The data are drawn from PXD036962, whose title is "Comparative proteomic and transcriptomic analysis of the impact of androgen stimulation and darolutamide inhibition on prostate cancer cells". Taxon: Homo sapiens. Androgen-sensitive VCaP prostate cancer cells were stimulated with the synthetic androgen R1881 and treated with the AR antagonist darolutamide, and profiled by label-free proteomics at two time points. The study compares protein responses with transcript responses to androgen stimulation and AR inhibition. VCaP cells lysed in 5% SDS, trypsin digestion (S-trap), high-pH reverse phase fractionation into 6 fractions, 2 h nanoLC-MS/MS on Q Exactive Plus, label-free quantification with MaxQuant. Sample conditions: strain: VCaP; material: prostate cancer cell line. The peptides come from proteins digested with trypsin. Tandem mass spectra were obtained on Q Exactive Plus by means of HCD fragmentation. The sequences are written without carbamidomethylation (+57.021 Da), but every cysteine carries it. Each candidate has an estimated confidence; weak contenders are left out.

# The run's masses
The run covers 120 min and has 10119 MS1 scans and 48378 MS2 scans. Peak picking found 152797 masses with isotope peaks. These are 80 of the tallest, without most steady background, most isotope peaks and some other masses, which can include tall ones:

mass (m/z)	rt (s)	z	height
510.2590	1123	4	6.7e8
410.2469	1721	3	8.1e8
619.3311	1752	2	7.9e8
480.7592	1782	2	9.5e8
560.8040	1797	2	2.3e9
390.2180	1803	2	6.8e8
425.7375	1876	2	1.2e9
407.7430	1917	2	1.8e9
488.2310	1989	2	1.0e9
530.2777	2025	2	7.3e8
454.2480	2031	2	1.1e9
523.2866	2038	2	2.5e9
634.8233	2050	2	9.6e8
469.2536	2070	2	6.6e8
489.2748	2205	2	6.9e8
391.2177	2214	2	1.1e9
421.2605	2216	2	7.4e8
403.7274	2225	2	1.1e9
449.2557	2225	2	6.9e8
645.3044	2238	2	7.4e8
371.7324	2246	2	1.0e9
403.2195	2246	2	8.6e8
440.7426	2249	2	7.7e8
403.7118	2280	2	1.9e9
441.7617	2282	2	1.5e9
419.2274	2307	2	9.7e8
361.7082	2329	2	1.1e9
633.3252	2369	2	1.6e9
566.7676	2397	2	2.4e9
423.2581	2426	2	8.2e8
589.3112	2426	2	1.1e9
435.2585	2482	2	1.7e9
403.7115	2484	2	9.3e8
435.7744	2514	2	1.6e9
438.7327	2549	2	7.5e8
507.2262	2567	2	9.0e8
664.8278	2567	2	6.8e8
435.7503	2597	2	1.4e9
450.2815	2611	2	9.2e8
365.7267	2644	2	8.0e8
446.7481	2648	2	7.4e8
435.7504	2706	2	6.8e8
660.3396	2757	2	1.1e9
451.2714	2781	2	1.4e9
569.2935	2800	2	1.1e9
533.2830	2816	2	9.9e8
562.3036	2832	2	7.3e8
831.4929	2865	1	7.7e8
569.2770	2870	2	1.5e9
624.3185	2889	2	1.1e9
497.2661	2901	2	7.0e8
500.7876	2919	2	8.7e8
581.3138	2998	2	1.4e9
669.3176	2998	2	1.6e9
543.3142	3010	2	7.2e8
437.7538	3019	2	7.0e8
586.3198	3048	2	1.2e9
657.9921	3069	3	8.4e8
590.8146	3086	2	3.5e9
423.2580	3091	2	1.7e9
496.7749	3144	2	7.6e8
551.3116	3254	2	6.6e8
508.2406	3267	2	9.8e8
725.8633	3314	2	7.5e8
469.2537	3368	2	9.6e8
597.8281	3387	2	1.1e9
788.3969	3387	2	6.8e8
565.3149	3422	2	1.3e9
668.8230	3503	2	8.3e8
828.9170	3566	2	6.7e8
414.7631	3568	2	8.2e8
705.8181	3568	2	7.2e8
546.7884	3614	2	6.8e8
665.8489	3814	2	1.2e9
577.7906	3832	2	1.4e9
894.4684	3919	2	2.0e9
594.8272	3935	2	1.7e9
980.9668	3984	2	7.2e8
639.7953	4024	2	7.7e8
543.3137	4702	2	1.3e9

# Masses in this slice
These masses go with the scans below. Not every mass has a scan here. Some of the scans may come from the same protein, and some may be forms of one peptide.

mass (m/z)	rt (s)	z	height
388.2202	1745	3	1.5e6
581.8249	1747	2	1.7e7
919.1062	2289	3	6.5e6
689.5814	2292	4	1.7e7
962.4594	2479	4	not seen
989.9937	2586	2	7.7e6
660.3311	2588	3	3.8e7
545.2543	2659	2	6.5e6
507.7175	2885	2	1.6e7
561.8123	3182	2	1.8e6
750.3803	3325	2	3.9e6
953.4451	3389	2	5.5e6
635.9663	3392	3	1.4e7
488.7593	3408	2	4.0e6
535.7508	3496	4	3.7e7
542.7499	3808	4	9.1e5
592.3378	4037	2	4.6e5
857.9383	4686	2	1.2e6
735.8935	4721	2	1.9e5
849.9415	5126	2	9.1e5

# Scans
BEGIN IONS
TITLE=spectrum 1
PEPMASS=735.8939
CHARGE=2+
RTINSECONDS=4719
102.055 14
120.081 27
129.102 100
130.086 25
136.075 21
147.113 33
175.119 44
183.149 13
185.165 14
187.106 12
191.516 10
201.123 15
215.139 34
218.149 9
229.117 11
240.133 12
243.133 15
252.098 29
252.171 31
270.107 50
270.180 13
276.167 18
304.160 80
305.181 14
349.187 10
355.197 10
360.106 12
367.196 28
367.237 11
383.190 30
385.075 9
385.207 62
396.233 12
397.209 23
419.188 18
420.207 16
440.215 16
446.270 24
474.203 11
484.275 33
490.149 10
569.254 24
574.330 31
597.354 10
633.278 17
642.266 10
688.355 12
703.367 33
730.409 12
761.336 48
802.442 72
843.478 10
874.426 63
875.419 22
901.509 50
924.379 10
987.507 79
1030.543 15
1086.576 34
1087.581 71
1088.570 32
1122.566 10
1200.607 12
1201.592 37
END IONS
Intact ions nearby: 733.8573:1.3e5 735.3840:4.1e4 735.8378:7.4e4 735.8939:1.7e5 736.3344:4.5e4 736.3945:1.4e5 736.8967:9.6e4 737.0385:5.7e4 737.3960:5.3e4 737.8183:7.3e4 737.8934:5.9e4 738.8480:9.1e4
Match: (+27.99)-LKDVLLQVDDER
How sure: 75%
Other possibilities: LK(+27.99)DVLLQVDDER, probability 10%; none of these, probability 15%
From: Myosin-9 (MYH9, P35579)
Fragment assignments under the best match:
immonium E: 102.055
y(1): 175.119
b(2)-18: 252.171
b(2): 270.180
y(2): 304.160
b(3)-18: 367.196
b(3): 385.207
y(3): 419.188
b(4): 484.275
b(5): 597.354
y(5): 633.278
y(6): 761.336
y(7): 874.426
y(8): 987.507
y(9): 1086.576
y(10): 1201.592

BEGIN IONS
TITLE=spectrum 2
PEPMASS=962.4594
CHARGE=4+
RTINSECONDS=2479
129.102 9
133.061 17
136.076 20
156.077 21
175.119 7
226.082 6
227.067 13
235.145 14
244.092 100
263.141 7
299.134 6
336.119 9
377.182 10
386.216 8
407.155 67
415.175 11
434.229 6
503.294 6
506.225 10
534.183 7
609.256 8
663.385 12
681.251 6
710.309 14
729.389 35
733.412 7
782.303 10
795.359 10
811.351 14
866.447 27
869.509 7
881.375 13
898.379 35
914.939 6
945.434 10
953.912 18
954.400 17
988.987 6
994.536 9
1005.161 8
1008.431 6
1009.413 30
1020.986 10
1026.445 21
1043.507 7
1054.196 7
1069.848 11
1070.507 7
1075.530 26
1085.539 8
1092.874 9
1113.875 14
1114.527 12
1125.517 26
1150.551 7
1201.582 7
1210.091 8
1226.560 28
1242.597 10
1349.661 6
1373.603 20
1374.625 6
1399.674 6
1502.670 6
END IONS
Match: DQYVNPNSQTTLGQEKPSEQEM(+15.99)SEIKHPETINR isolated at M+3
How sure: 70%
Other possibilities: DQYVNPNSQTTLGQ(+0.98)EKPSEQEM(+15.99)SEIKHPETINR isolated at M+2, probability 10%; DQYVNPN(+0.98)SQTTLGQEKPSEQEM(+15.99)SEIKHPETINR isolated at M+2, probability 5%; none of these, probability 15%
From: Brefeldin A-inhibited guanine nucleotide-exchange protein 1 (ARFGEF1, Q9Y6D6), if the peptide is right
Fragment assignments under the best match:
immonium Y: 136.076
y(1): 175.119
b(2)-18: 226.082
b(2)-17: 227.067
b(2): 244.092
internal PNS: 299.134
internal YVN: 377.182
b(3): 407.155
y(4): 503.294
b(4): 506.225
internal EQEM(+15.99): 534.183
y(6): 729.389
y(7): 866.447
y(17)-64^2: 988.987
y(8): 994.536
y(26)^3: 1005.161
y(17)^2: 1020.986
y(28)^3: 1075.530
y(24)^2: 1399.674

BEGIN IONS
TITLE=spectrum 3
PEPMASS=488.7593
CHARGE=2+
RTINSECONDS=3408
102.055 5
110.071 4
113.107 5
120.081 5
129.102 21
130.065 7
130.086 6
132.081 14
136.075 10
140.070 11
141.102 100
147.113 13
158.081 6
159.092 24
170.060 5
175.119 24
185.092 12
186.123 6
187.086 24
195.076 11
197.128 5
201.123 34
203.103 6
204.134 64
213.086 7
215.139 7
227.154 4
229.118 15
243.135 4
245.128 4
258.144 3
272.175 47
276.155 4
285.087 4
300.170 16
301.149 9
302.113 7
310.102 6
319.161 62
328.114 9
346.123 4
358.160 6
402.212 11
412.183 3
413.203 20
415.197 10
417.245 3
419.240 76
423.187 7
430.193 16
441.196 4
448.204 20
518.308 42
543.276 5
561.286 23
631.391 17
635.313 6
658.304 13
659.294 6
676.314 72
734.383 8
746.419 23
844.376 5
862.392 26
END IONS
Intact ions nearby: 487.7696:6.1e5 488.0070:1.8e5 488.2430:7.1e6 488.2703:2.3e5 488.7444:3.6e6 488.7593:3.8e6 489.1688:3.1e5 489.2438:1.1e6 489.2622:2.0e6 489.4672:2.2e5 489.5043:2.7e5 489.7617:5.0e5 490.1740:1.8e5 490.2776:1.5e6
Match: ETDIVPFR
How sure: 99%
From: SH3 and multiple ankyrin repeat domains protein 2 (SHANK2, Q9UPX8)
Fragment assignments:
a(1): 102.055
immonium F: 120.081
y(1): 175.119
a(2): 203.103
b(2)-18: 213.086
b(3)-18: 328.114
b(3): 346.123
y(3)-17: 402.212
y(3): 419.240
b(4)-18: 441.196
y(4): 518.308
y(5): 631.391
y(6): 746.419

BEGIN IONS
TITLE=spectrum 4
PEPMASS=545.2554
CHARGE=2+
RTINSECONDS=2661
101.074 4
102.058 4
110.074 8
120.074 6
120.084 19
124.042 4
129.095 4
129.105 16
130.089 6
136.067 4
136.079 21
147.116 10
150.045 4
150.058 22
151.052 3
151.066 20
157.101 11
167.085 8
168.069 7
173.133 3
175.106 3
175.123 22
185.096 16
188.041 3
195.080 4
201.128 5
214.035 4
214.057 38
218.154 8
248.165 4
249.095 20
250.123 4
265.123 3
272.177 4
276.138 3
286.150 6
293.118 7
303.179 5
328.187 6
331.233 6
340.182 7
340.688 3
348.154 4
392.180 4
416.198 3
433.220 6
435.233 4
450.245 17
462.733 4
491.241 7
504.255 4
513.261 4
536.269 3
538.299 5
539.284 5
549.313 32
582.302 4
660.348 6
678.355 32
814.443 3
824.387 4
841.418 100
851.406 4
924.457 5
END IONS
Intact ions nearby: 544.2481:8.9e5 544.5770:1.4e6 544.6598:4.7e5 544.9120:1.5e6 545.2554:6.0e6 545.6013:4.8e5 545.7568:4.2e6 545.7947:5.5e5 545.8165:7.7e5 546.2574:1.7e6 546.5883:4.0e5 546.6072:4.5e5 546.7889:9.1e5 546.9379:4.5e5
Match: TM(+15.99)YEVFQR
How sure: 99%
From: Long-chain-fatty-acid--CoA ligase 5 (ACSL5, Q9ULC5)
Fragment assignments:
y(2)-17: 286.150
y(2): 303.179
b(3)-64: 348.154
internal YEV: 392.180
y(3)-17: 433.220
y(3): 450.245
y(4): 549.313
y(5)-18: 660.348
y(5): 678.355
y(6)-17: 824.387
y(6): 841.418
y(7)-64: 924.457

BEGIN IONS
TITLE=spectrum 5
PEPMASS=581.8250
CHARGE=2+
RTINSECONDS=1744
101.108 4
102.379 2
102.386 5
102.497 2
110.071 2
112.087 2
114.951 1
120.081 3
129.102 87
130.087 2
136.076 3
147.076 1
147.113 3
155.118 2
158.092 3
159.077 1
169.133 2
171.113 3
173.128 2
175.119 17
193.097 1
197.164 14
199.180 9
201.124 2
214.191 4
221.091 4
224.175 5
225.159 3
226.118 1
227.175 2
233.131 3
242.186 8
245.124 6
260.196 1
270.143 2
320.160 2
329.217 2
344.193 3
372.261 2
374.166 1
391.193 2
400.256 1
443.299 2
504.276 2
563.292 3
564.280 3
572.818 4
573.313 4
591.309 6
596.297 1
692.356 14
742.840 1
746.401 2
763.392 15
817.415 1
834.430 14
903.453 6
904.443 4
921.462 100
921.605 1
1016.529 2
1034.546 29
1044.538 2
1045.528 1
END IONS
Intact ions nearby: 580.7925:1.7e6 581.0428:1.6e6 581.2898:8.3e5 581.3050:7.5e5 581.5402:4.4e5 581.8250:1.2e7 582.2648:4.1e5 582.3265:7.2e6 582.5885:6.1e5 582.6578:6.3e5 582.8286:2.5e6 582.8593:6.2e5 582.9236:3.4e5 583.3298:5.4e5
Match: KISAATSLSER
How sure: 99%
From: Homeobox protein Hox-B13 (HOXB13, Q92826)
Fragment assignments:
a(1): 101.108
immonium R-17: 112.087
y(1)-17: 158.092
internal SA: 159.077
internal IS-28: 173.128
y(1): 175.119
internal IS: 201.124
a(2): 214.191
b(2)-18: 224.175
b(2)-17: 225.159
b(2): 242.186
b(3): 329.217
a(4): 372.261
y(3)-17: 374.166
y(3): 391.193
b(4): 400.256
y(4): 504.276
prec-18^2: 572.818
prec-17^2: 573.313
y(5): 591.309
y(6): 692.356
y(7): 763.392
y(8): 834.430
y(9)-18: 903.453
y(9)-17: 904.443
y(9): 921.462
y(10)-18: 1016.529
y(10): 1034.546

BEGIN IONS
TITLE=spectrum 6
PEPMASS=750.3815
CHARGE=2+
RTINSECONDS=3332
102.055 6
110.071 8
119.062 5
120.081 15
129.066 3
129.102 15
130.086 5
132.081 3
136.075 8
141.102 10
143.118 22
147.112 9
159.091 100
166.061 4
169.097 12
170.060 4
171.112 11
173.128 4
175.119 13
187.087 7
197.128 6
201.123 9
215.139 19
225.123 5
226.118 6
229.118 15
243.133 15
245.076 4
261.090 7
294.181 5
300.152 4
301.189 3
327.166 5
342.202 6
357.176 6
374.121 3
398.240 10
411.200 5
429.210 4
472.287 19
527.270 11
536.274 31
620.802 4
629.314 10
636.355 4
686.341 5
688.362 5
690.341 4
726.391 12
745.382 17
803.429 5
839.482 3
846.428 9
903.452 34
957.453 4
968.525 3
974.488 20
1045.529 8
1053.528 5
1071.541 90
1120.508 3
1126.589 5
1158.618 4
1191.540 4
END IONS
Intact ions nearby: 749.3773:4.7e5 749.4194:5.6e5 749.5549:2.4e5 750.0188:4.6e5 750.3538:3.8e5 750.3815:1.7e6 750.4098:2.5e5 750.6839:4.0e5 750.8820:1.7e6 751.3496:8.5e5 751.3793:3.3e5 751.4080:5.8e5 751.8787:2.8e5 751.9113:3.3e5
Match: ELWPAGTGSEPVTR
How sure: 99%
From: Specifically androgen-regulated gene protein (SARG, Q9BW04)
Fragment assignments:
a(1): 102.055
internal AG: 129.066
internal PA-28: 141.102
immonium W: 159.091
internal PA: 169.097
internal VT-28: 173.128
y(1): 175.119
internal PV: 197.128
internal VT: 201.123
a(2): 215.139
b(2)-18: 225.123
internal PAG: 226.118
b(2): 243.133
internal PAGT: 327.166
b(3)-18: 411.200
b(3): 429.210
y(4): 472.287
y(11)-18^2: 527.270
y(11)^2: 536.274
y(12)-17^2: 620.802
y(12)^2: 629.314
y(6): 688.362
y(7): 745.382
y(8): 846.428
y(9): 903.452
y(10)-17: 957.453
y(10): 974.488
y(11)-18: 1053.528
y(11): 1071.541

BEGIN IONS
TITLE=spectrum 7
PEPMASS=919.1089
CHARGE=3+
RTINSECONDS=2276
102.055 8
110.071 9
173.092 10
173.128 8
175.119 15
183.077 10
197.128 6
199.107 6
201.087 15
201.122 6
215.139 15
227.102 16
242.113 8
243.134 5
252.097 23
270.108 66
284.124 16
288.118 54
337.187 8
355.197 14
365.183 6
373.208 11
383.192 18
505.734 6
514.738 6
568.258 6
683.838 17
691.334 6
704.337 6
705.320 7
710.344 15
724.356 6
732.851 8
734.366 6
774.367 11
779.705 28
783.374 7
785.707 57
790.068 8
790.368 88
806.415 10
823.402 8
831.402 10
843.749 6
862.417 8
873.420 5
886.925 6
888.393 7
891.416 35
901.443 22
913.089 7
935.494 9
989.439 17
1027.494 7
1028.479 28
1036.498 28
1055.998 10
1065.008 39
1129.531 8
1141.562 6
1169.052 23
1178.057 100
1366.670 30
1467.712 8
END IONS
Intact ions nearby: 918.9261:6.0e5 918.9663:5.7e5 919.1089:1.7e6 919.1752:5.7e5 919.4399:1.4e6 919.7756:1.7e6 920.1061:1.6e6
Match: EASLPEGPGQQGHTPQLHTPSSSQER
How sure: 99%
From: Specifically androgen-regulated gene protein (SARG, Q9BW04)
Fragment assignments:
a(1): 102.055
immonium H: 110.071
a(2): 173.092
internal SL-28: 173.128
y(1): 175.119
b(2)-18: 183.077
internal TP: 199.107
b(2): 201.087
internal SL: 201.122
internal PE: 227.102
b(3)-18: 270.108
internal PEG: 284.124
b(3): 288.118
b(4)-18: 383.192
y(9)-18^2: 505.734
y(9)^2: 514.738
y(12)^2: 683.838
y(13)^2: 734.366
y(7): 790.368
y(23)^3: 823.402
y(15)^2: 831.402
y(16)-17^2: 886.925
y(8): 891.416
y(19)-18^2: 1027.494
y(9): 1028.479
y(19)^2: 1036.498
y(20)-18^2: 1055.998
y(20)^2: 1065.008
y(21)^2: 1129.531
y(10): 1141.562
y(22)-18^2: 1169.052
y(22)^2: 1178.057
y(12): 1366.670
y(13): 1467.712

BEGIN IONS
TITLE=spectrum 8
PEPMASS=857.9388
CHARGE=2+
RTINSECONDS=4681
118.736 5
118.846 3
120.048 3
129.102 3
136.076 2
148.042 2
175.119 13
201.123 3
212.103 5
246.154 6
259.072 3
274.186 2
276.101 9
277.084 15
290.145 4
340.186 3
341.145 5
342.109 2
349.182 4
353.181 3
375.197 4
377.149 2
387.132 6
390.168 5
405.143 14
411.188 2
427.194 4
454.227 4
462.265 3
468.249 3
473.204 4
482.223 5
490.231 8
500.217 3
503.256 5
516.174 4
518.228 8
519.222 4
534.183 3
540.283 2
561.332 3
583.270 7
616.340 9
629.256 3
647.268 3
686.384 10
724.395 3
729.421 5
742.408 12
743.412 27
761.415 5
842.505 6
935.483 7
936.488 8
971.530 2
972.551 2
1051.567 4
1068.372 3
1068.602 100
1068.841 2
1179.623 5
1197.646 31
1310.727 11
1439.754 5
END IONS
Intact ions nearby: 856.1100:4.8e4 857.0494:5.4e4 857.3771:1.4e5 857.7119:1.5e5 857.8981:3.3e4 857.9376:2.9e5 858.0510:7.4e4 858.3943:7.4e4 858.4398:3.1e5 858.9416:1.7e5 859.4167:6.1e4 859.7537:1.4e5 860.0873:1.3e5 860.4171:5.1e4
Match: GAM(+15.99)ELEPELLLQEAR
How sure: 99%
From: Cytokine receptor-like factor 3 (CRLF3, Q8IUI8)
Fragment assignments:
y(1): 175.119
b(3)-64: 212.103
y(2): 246.154
internal M(+15.99)E-18: 259.072
b(3): 276.101
internal M(+15.99)E: 277.084
internal LEP: 340.186
b(4)-64: 341.145
y(3): 375.197
a(4): 377.149
b(4)-18: 387.132
internal M(+15.99)EL: 390.168
b(4): 405.143
b(5)-64: 454.227
a(5): 490.231
b(5)-18: 500.217
y(4): 503.256
b(5): 518.228
b(6)-64: 583.270
y(5): 616.340
b(6)-18: 629.256
b(6): 647.268
y(6): 729.421
y(7): 842.505
y(9)-17: 1051.567
y(9): 1068.602
y(10)-18: 1179.623
y(10): 1197.646
y(11): 1310.727
y(12): 1439.754

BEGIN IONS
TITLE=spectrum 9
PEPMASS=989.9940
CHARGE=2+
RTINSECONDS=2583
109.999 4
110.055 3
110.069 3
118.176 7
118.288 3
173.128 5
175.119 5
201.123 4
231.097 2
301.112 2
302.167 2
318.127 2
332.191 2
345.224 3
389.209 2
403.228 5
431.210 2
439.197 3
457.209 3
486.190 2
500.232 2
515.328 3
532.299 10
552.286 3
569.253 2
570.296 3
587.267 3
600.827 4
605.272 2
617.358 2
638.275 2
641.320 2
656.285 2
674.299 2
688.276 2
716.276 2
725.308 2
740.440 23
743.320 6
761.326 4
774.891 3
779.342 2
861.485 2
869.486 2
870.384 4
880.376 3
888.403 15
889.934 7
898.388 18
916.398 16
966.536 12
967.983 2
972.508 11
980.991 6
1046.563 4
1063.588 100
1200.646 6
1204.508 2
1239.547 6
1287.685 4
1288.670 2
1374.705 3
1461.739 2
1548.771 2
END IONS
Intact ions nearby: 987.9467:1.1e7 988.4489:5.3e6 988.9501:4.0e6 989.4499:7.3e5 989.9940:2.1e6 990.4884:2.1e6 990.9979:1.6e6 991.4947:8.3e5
Match: TVTESSSSHPPEPQGLGLR
How sure: 99%
From: Specifically androgen-regulated gene protein (SARG, Q9BW04)
Fragment assignments:
immonium H: 110.069
a(2): 173.128
y(1): 175.119
b(2): 201.123
internal TE: 231.097
b(3): 302.167
internal TES: 318.127
y(3): 345.224
b(4): 431.210
b(5)-18: 500.232
y(5): 515.328
y(10)^2: 532.299
b(6)-18: 587.267
y(11)^2: 600.827
b(6): 605.272
b(7)-18: 674.299
y(7): 740.440
b(8)-18: 761.326
y(15)^2: 774.891
b(8): 779.342
y(8): 869.486
a(9): 888.403
y(17)^2: 889.934
b(9)-18: 898.388
b(9): 916.398
y(9): 966.536
prec-18^2: 980.991
y(10)-17: 1046.563
y(10): 1063.588
y(11): 1200.646
b(12): 1239.547
y(12): 1287.685
y(13): 1374.705
y(14): 1461.739
y(15): 1548.771

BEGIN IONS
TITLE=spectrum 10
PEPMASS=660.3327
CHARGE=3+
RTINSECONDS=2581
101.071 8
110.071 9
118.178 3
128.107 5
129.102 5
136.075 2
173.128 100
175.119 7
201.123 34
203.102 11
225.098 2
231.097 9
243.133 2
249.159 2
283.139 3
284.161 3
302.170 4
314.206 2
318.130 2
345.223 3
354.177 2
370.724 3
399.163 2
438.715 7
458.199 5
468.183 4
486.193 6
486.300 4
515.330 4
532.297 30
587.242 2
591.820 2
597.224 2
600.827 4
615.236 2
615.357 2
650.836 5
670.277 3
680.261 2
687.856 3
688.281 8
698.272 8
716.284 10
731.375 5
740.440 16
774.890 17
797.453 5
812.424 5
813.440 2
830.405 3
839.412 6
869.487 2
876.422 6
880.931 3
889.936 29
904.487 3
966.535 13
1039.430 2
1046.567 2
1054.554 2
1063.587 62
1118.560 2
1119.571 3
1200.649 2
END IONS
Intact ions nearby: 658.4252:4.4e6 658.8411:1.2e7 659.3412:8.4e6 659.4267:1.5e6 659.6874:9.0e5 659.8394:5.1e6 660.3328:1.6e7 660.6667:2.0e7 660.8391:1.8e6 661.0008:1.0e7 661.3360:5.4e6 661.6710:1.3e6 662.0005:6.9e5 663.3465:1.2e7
The same neutral mass as scan 9, at another charge and at about the same time. The peaks in common include scan 9's y(8), y(9), y(10), y(10)^2, y(11), y(11)^2, y(15)^2 and y(17)^2.
Match: TVTESSSSHPPEPQGLGLR
How sure: 99%
From: Specifically androgen-regulated gene protein (SARG, Q9BW04)
Fragment assignments:
immonium Q: 101.071
immonium H: 110.071
a(2): 173.128
y(1): 175.119
b(2): 201.123
internal TE-28: 203.102
internal SH: 225.098
internal TE: 231.097
internal PQG: 283.139
b(3)-18: 284.161
b(3): 302.170
internal TES: 318.130
y(3): 345.223
y(7)^2: 370.724
internal SSSH: 399.163
y(5): 515.330
y(10)^2: 532.297
y(11)-18^2: 591.820
y(11)^2: 600.827
y(13)^2: 687.856
y(14)^2: 731.375
y(7): 740.440
y(15)^2: 774.890
y(16)-18^2: 830.405
y(16)^2: 839.412
y(8): 869.487
y(17)-18^2: 880.931
y(17)^2: 889.936
y(9): 966.535
y(10)-17: 1046.567
y(10): 1063.587
y(11): 1200.649

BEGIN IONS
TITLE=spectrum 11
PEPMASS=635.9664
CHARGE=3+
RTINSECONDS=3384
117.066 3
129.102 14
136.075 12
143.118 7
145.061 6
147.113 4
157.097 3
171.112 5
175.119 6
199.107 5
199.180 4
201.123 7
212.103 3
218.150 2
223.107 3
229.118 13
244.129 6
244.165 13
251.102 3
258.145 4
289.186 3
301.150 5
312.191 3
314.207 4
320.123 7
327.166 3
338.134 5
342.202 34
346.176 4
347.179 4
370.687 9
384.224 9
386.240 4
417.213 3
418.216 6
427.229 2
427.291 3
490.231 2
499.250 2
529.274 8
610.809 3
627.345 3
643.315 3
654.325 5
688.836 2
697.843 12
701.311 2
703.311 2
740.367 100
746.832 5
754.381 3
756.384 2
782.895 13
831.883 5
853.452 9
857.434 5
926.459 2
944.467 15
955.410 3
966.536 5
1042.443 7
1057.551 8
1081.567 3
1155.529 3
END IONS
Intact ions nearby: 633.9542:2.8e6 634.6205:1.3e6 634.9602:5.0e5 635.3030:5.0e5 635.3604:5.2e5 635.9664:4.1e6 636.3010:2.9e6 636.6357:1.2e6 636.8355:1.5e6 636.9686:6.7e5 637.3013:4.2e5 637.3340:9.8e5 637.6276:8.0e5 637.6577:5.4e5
Match: SGVGLSSYLSTEKDAS(+79.97)PK
How sure: 98%
From: Specifically androgen-regulated gene protein (SARG, Q9BW04)
Fragment assignments:
a(2): 117.066
y(1)-18: 129.102
immonium Y: 136.075
b(2): 145.061
y(1): 147.113
y(3)-98^2: 157.097
b(3): 244.129
y(2): 244.165
internal GLS: 258.145
b(4): 301.150
internal SSY-18: 320.123
internal SSY: 338.134
y(4)-98: 384.224
y(5)-98: 499.250
y(10)-98^2: 529.274
y(11)-98^2: 610.809
y(6)-98: 627.345
y(12)-98^2: 654.325
y(13)-98^2: 697.843
y(12)^2: 703.311
y(13)^2: 746.832
y(14)-98^2: 754.381
y(7)-98: 756.384
y(15)-98^2: 782.895
y(8)-98: 857.434
y(9)-98: 944.467
y(8): 955.410
y(9): 1042.443
y(10)-98: 1057.551
y(10): 1155.529

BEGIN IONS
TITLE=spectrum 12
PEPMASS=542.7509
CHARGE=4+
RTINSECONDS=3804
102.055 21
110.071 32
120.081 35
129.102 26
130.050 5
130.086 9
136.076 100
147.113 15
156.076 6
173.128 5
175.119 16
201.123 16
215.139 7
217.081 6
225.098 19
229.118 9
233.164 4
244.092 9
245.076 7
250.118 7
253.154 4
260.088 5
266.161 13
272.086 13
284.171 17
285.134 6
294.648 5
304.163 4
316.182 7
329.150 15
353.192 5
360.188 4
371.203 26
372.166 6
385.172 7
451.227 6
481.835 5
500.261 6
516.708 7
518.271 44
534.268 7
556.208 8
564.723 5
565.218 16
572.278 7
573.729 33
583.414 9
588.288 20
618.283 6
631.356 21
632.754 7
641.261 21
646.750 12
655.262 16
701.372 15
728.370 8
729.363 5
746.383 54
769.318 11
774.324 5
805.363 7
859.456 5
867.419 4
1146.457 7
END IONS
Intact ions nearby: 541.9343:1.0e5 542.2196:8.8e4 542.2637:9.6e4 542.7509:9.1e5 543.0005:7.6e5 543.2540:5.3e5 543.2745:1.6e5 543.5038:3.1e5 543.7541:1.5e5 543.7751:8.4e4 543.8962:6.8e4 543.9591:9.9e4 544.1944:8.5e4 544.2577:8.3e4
Match: (+27.99)-GDSKKDDEENYLDLFSHK
How sure: 80%
Other possibilities: none of these, probability 20%
From: KH domain-containing, RNA-binding, signal transduction-associated protein 1 (KHDRBS1, Q07666), if the peptide is right
Fragment assignments:
immonium E: 102.055
immonium H: 110.071
immonium F: 120.081
y(1)-18: 129.102
y(1)-17: 130.086
immonium Y: 136.076
y(1): 147.113
internal LD-28: 201.123
internal DE-28: 217.081
internal SH: 225.098
internal LD: 229.118
internal EN: 244.092
internal DE: 245.076
a(3): 260.088
y(2)-18: 266.161
y(2): 284.171
y(5)^2: 316.182
y(3)-18: 353.192
y(3): 371.203
internal FSH: 372.166
y(4)-18: 500.261
b(9)^2: 516.708
y(4): 518.271
b(10)-18^2: 564.723
b(10)-17^2: 565.218
b(10)^2: 573.729
y(5): 631.356
b(11)-17^2: 646.750
b(11)^2: 655.262
y(6)-18: 728.370
y(6): 746.383
b(13)^2: 769.318
b(7): 774.324
b(10): 1146.457

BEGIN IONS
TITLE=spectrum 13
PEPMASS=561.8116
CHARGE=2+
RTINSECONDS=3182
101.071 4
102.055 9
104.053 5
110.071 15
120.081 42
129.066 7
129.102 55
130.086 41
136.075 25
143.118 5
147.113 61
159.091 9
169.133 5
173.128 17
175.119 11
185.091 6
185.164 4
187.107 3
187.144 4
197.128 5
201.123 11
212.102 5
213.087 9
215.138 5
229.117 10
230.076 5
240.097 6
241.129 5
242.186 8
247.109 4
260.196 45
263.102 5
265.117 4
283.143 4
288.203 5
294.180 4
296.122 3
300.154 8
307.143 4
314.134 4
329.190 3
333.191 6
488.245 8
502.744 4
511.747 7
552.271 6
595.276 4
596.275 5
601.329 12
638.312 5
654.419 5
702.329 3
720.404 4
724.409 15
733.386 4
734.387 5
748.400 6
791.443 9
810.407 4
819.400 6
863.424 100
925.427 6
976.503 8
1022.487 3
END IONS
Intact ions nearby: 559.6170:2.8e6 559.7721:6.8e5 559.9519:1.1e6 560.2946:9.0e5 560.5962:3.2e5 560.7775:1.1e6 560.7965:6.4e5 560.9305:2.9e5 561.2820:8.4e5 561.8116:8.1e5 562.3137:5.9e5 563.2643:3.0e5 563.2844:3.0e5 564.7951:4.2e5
Match: TRTELFDLK
How sure: 99%
From: Homeobox protein cut-like 1 (CUX1, P39880)
Fragment assignments:
immonium E: 102.055
immonium F: 120.081
y(1)-18: 129.102
y(1)-17: 130.086
y(1): 147.113
internal DL-28: 201.123
internal DL: 229.117
b(2)-17: 241.129
y(2)-18: 242.186
y(2): 260.196
internal FD: 263.102
b(4): 488.245
b(5): 601.329
a(6): 720.404
b(6): 748.400
b(7): 863.424
b(8): 976.503

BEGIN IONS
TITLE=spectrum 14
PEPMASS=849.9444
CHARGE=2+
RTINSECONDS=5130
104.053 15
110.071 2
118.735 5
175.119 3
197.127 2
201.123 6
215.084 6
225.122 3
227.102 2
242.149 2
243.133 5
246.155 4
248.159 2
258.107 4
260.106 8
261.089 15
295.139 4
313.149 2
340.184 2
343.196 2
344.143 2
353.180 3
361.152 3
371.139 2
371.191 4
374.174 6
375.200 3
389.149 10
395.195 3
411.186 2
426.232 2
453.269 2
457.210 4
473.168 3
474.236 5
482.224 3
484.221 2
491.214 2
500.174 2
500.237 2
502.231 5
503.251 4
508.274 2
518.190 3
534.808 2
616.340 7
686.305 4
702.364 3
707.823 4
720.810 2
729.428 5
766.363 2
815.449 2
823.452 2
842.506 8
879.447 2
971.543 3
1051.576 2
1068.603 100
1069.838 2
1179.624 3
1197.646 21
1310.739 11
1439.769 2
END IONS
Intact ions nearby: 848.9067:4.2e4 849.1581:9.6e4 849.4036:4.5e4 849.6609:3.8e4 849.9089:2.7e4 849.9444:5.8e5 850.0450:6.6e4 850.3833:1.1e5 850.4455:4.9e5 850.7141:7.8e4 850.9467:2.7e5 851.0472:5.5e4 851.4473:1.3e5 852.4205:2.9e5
Against scan 8, this peptide measures about 15.99 Da lighter. Recurring here: scan 8's y(4), y(5), y(6), y(7), y(9), y(10), y(11) and y(12). Moved by the same mass: scan 8's b(3) to 260.106, b(4) to 389.149, b(5) to 502.231.
Match: GAMELEPELLLQEAR
How sure: 99%
From: Cytokine receptor-like factor 3 (CRLF3, Q8IUI8)
Fragment assignments:
immonium M: 104.053
y(1): 175.119
internal EL-18: 225.122
internal EP: 227.102
internal LQ: 242.149
internal EL: 243.133
y(2): 246.155
internal QE: 258.107
b(3): 260.106
internal ME: 261.089
internal LEP: 340.184
internal LQE-18: 353.180
a(4): 361.152
b(4)-18: 371.139
internal LQE: 371.191
internal MEL: 374.174
y(3): 375.200
b(4): 389.149
internal PELL: 453.269
a(5): 474.236
b(5)-18: 484.221
b(5): 502.231
y(4): 503.251
y(9)^2: 534.808
y(5): 616.340
y(6): 729.428
y(7): 842.506
y(8): 971.543
y(9)-17: 1051.576
y(9): 1068.603
y(10)-18: 1179.624
y(10): 1197.646
y(11): 1310.739
y(12): 1439.769

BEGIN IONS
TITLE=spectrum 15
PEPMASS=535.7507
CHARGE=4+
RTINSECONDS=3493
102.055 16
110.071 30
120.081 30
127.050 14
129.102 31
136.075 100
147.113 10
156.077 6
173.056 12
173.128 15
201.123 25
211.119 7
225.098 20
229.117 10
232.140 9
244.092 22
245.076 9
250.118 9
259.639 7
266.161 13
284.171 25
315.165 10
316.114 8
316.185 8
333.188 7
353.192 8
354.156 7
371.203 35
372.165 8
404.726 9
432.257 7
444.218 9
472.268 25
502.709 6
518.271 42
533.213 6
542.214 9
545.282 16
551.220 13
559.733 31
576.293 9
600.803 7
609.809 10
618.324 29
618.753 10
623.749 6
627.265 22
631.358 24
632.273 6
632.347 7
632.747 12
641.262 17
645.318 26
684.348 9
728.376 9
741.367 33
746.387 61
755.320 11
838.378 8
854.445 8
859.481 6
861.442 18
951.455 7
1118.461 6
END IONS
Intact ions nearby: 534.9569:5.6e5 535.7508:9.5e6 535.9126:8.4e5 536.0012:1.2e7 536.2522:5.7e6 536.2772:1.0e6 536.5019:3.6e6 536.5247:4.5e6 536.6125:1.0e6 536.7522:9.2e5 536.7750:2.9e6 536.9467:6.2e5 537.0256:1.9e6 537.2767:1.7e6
Match: GDSKKDDEENYLDLFSHK
How sure: 99%
From: KH domain-containing, RNA-binding, signal transduction-associated protein 1 (KHDRBS1, Q07666)
Fragment assignments:
immonium E: 102.055
immonium H: 110.071
immonium F: 120.081
y(1)-18: 129.102
immonium Y: 136.075
y(1): 147.113
b(2): 173.056
internal LD-28: 201.123
internal SH: 225.098
internal LD: 229.117
internal EN: 244.092
internal DE: 245.076
y(4)^2: 259.639
y(2)-18: 266.161
y(2): 284.171
y(5)^2: 316.185
y(3)-18: 353.192
internal FSH-18: 354.156
y(3): 371.203
internal FSH: 372.165
b(9)^2: 502.709
y(4): 518.271
b(10)-17^2: 551.220
b(10)^2: 559.733
y(5): 631.358
b(11)-17^2: 632.747
b(11)^2: 641.262
y(6)-18: 728.376
y(6): 746.387
b(13)^2: 755.320
b(10): 1118.461
Looks chimeric with: ARPFPDGLAEDIDKGEVSAR, 4+, precursor 536.52. Ions: y(3) 333.188, y(4) 432.257, b(4) 472.268, y(6) 618.324, b(6) 684.348, b(7) 741.367, b(8) 854.445, y(8) 861.442

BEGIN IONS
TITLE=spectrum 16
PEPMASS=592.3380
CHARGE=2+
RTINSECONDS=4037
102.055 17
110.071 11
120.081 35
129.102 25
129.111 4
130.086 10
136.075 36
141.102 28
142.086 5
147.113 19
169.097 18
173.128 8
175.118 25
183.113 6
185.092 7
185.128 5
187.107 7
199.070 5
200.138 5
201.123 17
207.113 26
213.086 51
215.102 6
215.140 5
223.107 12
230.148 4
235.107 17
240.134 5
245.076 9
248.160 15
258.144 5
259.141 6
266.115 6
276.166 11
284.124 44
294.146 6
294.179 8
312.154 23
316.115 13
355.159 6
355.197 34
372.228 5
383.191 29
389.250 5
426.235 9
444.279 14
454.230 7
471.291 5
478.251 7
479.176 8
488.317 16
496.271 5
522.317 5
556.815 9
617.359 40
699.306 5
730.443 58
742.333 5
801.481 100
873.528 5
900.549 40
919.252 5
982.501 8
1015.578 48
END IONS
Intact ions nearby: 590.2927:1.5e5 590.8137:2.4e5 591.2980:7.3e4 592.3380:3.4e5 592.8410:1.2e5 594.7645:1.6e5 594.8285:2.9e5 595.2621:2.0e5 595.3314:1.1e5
Match: APDVAIEVLTR
How sure: 99%
From: a variant or close relative of Homeobox protein cut-like 1 (CUX1, P39880)
Fragment assignments:
immonium E: 102.055
a(2): 141.102
b(2): 169.097
y(1): 175.118
internal PD-28: 185.092
internal AI: 185.128
internal DV-28: 187.107
internal PD: 213.086
internal DV: 215.102
internal LT: 215.140
y(2)-17: 259.141
b(3)-18: 266.115
y(2): 276.166
b(3): 284.124
internal PDV: 312.154
a(4): 355.197
b(4): 383.191
y(3): 389.250
a(5): 426.235
b(5): 454.230
y(4)-17: 471.291
y(4): 488.317
internal PDVAI: 496.271
y(10)^2: 556.815
y(5): 617.359
y(6): 730.443
y(7): 801.481
y(8): 900.549
y(9): 1015.578

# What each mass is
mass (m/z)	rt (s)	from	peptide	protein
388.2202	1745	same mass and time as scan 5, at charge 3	KISAATSLSER	HOXB13
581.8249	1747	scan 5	KISAATSLSER	HOXB13
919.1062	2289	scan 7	EASLPEGPGQQGHTPQLHTPSSSQER	SARG
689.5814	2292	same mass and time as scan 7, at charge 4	EASLPEGPGQQGHTPQLHTPSSSQER	SARG
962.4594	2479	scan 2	DQYVNPNSQTTLGQEKPSEQEM(+15.99)SEIKHPETINR isolated at M+3 (uncertain)	ARFGEF1, if the peptide is right
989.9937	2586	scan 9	TVTESSSSHPPEPQGLGLR	SARG
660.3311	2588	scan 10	TVTESSSSHPPEPQGLGLR	SARG
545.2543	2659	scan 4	TM(+15.99)YEVFQR	ACSL5
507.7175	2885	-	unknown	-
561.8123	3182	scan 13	TRTELFDLK	CUX1
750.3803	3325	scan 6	ELWPAGTGSEPVTR	SARG
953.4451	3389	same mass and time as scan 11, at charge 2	SGVGLSSYLSTEKDAS(+79.97)PK	SARG
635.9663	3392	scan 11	SGVGLSSYLSTEKDAS(+79.97)PK	SARG
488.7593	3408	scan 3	ETDIVPFR	SHANK2
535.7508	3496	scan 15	GDSKKDDEENYLDLFSHK	KHDRBS1
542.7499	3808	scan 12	(+27.99)-GDSKKDDEENYLDLFSHK (uncertain)	KHDRBS1, if the peptide is right
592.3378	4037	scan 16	APDVAIEVLTR	a variant or close relative of CUX1
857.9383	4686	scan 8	GAM(+15.99)ELEPELLLQEAR	CRLF3
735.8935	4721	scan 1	(+27.99)-LKDVLLQVDDER (site uncertain)	MYH9
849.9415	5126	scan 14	GAMELEPELLLQEAR	CRLF3

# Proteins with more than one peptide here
- Scans 6, 7, 9, 10 and 11: 4 peptides of Specifically androgen-regulated gene protein (SARG, Q9BW04). These scans cover residues 5-18, 110-128, 214-239 and 487-504 of its 601 residues.
- Scans 13 and 16: 2 peptides of Homeobox protein cut-like 1 (CUX1, P39880) or of its close relatives.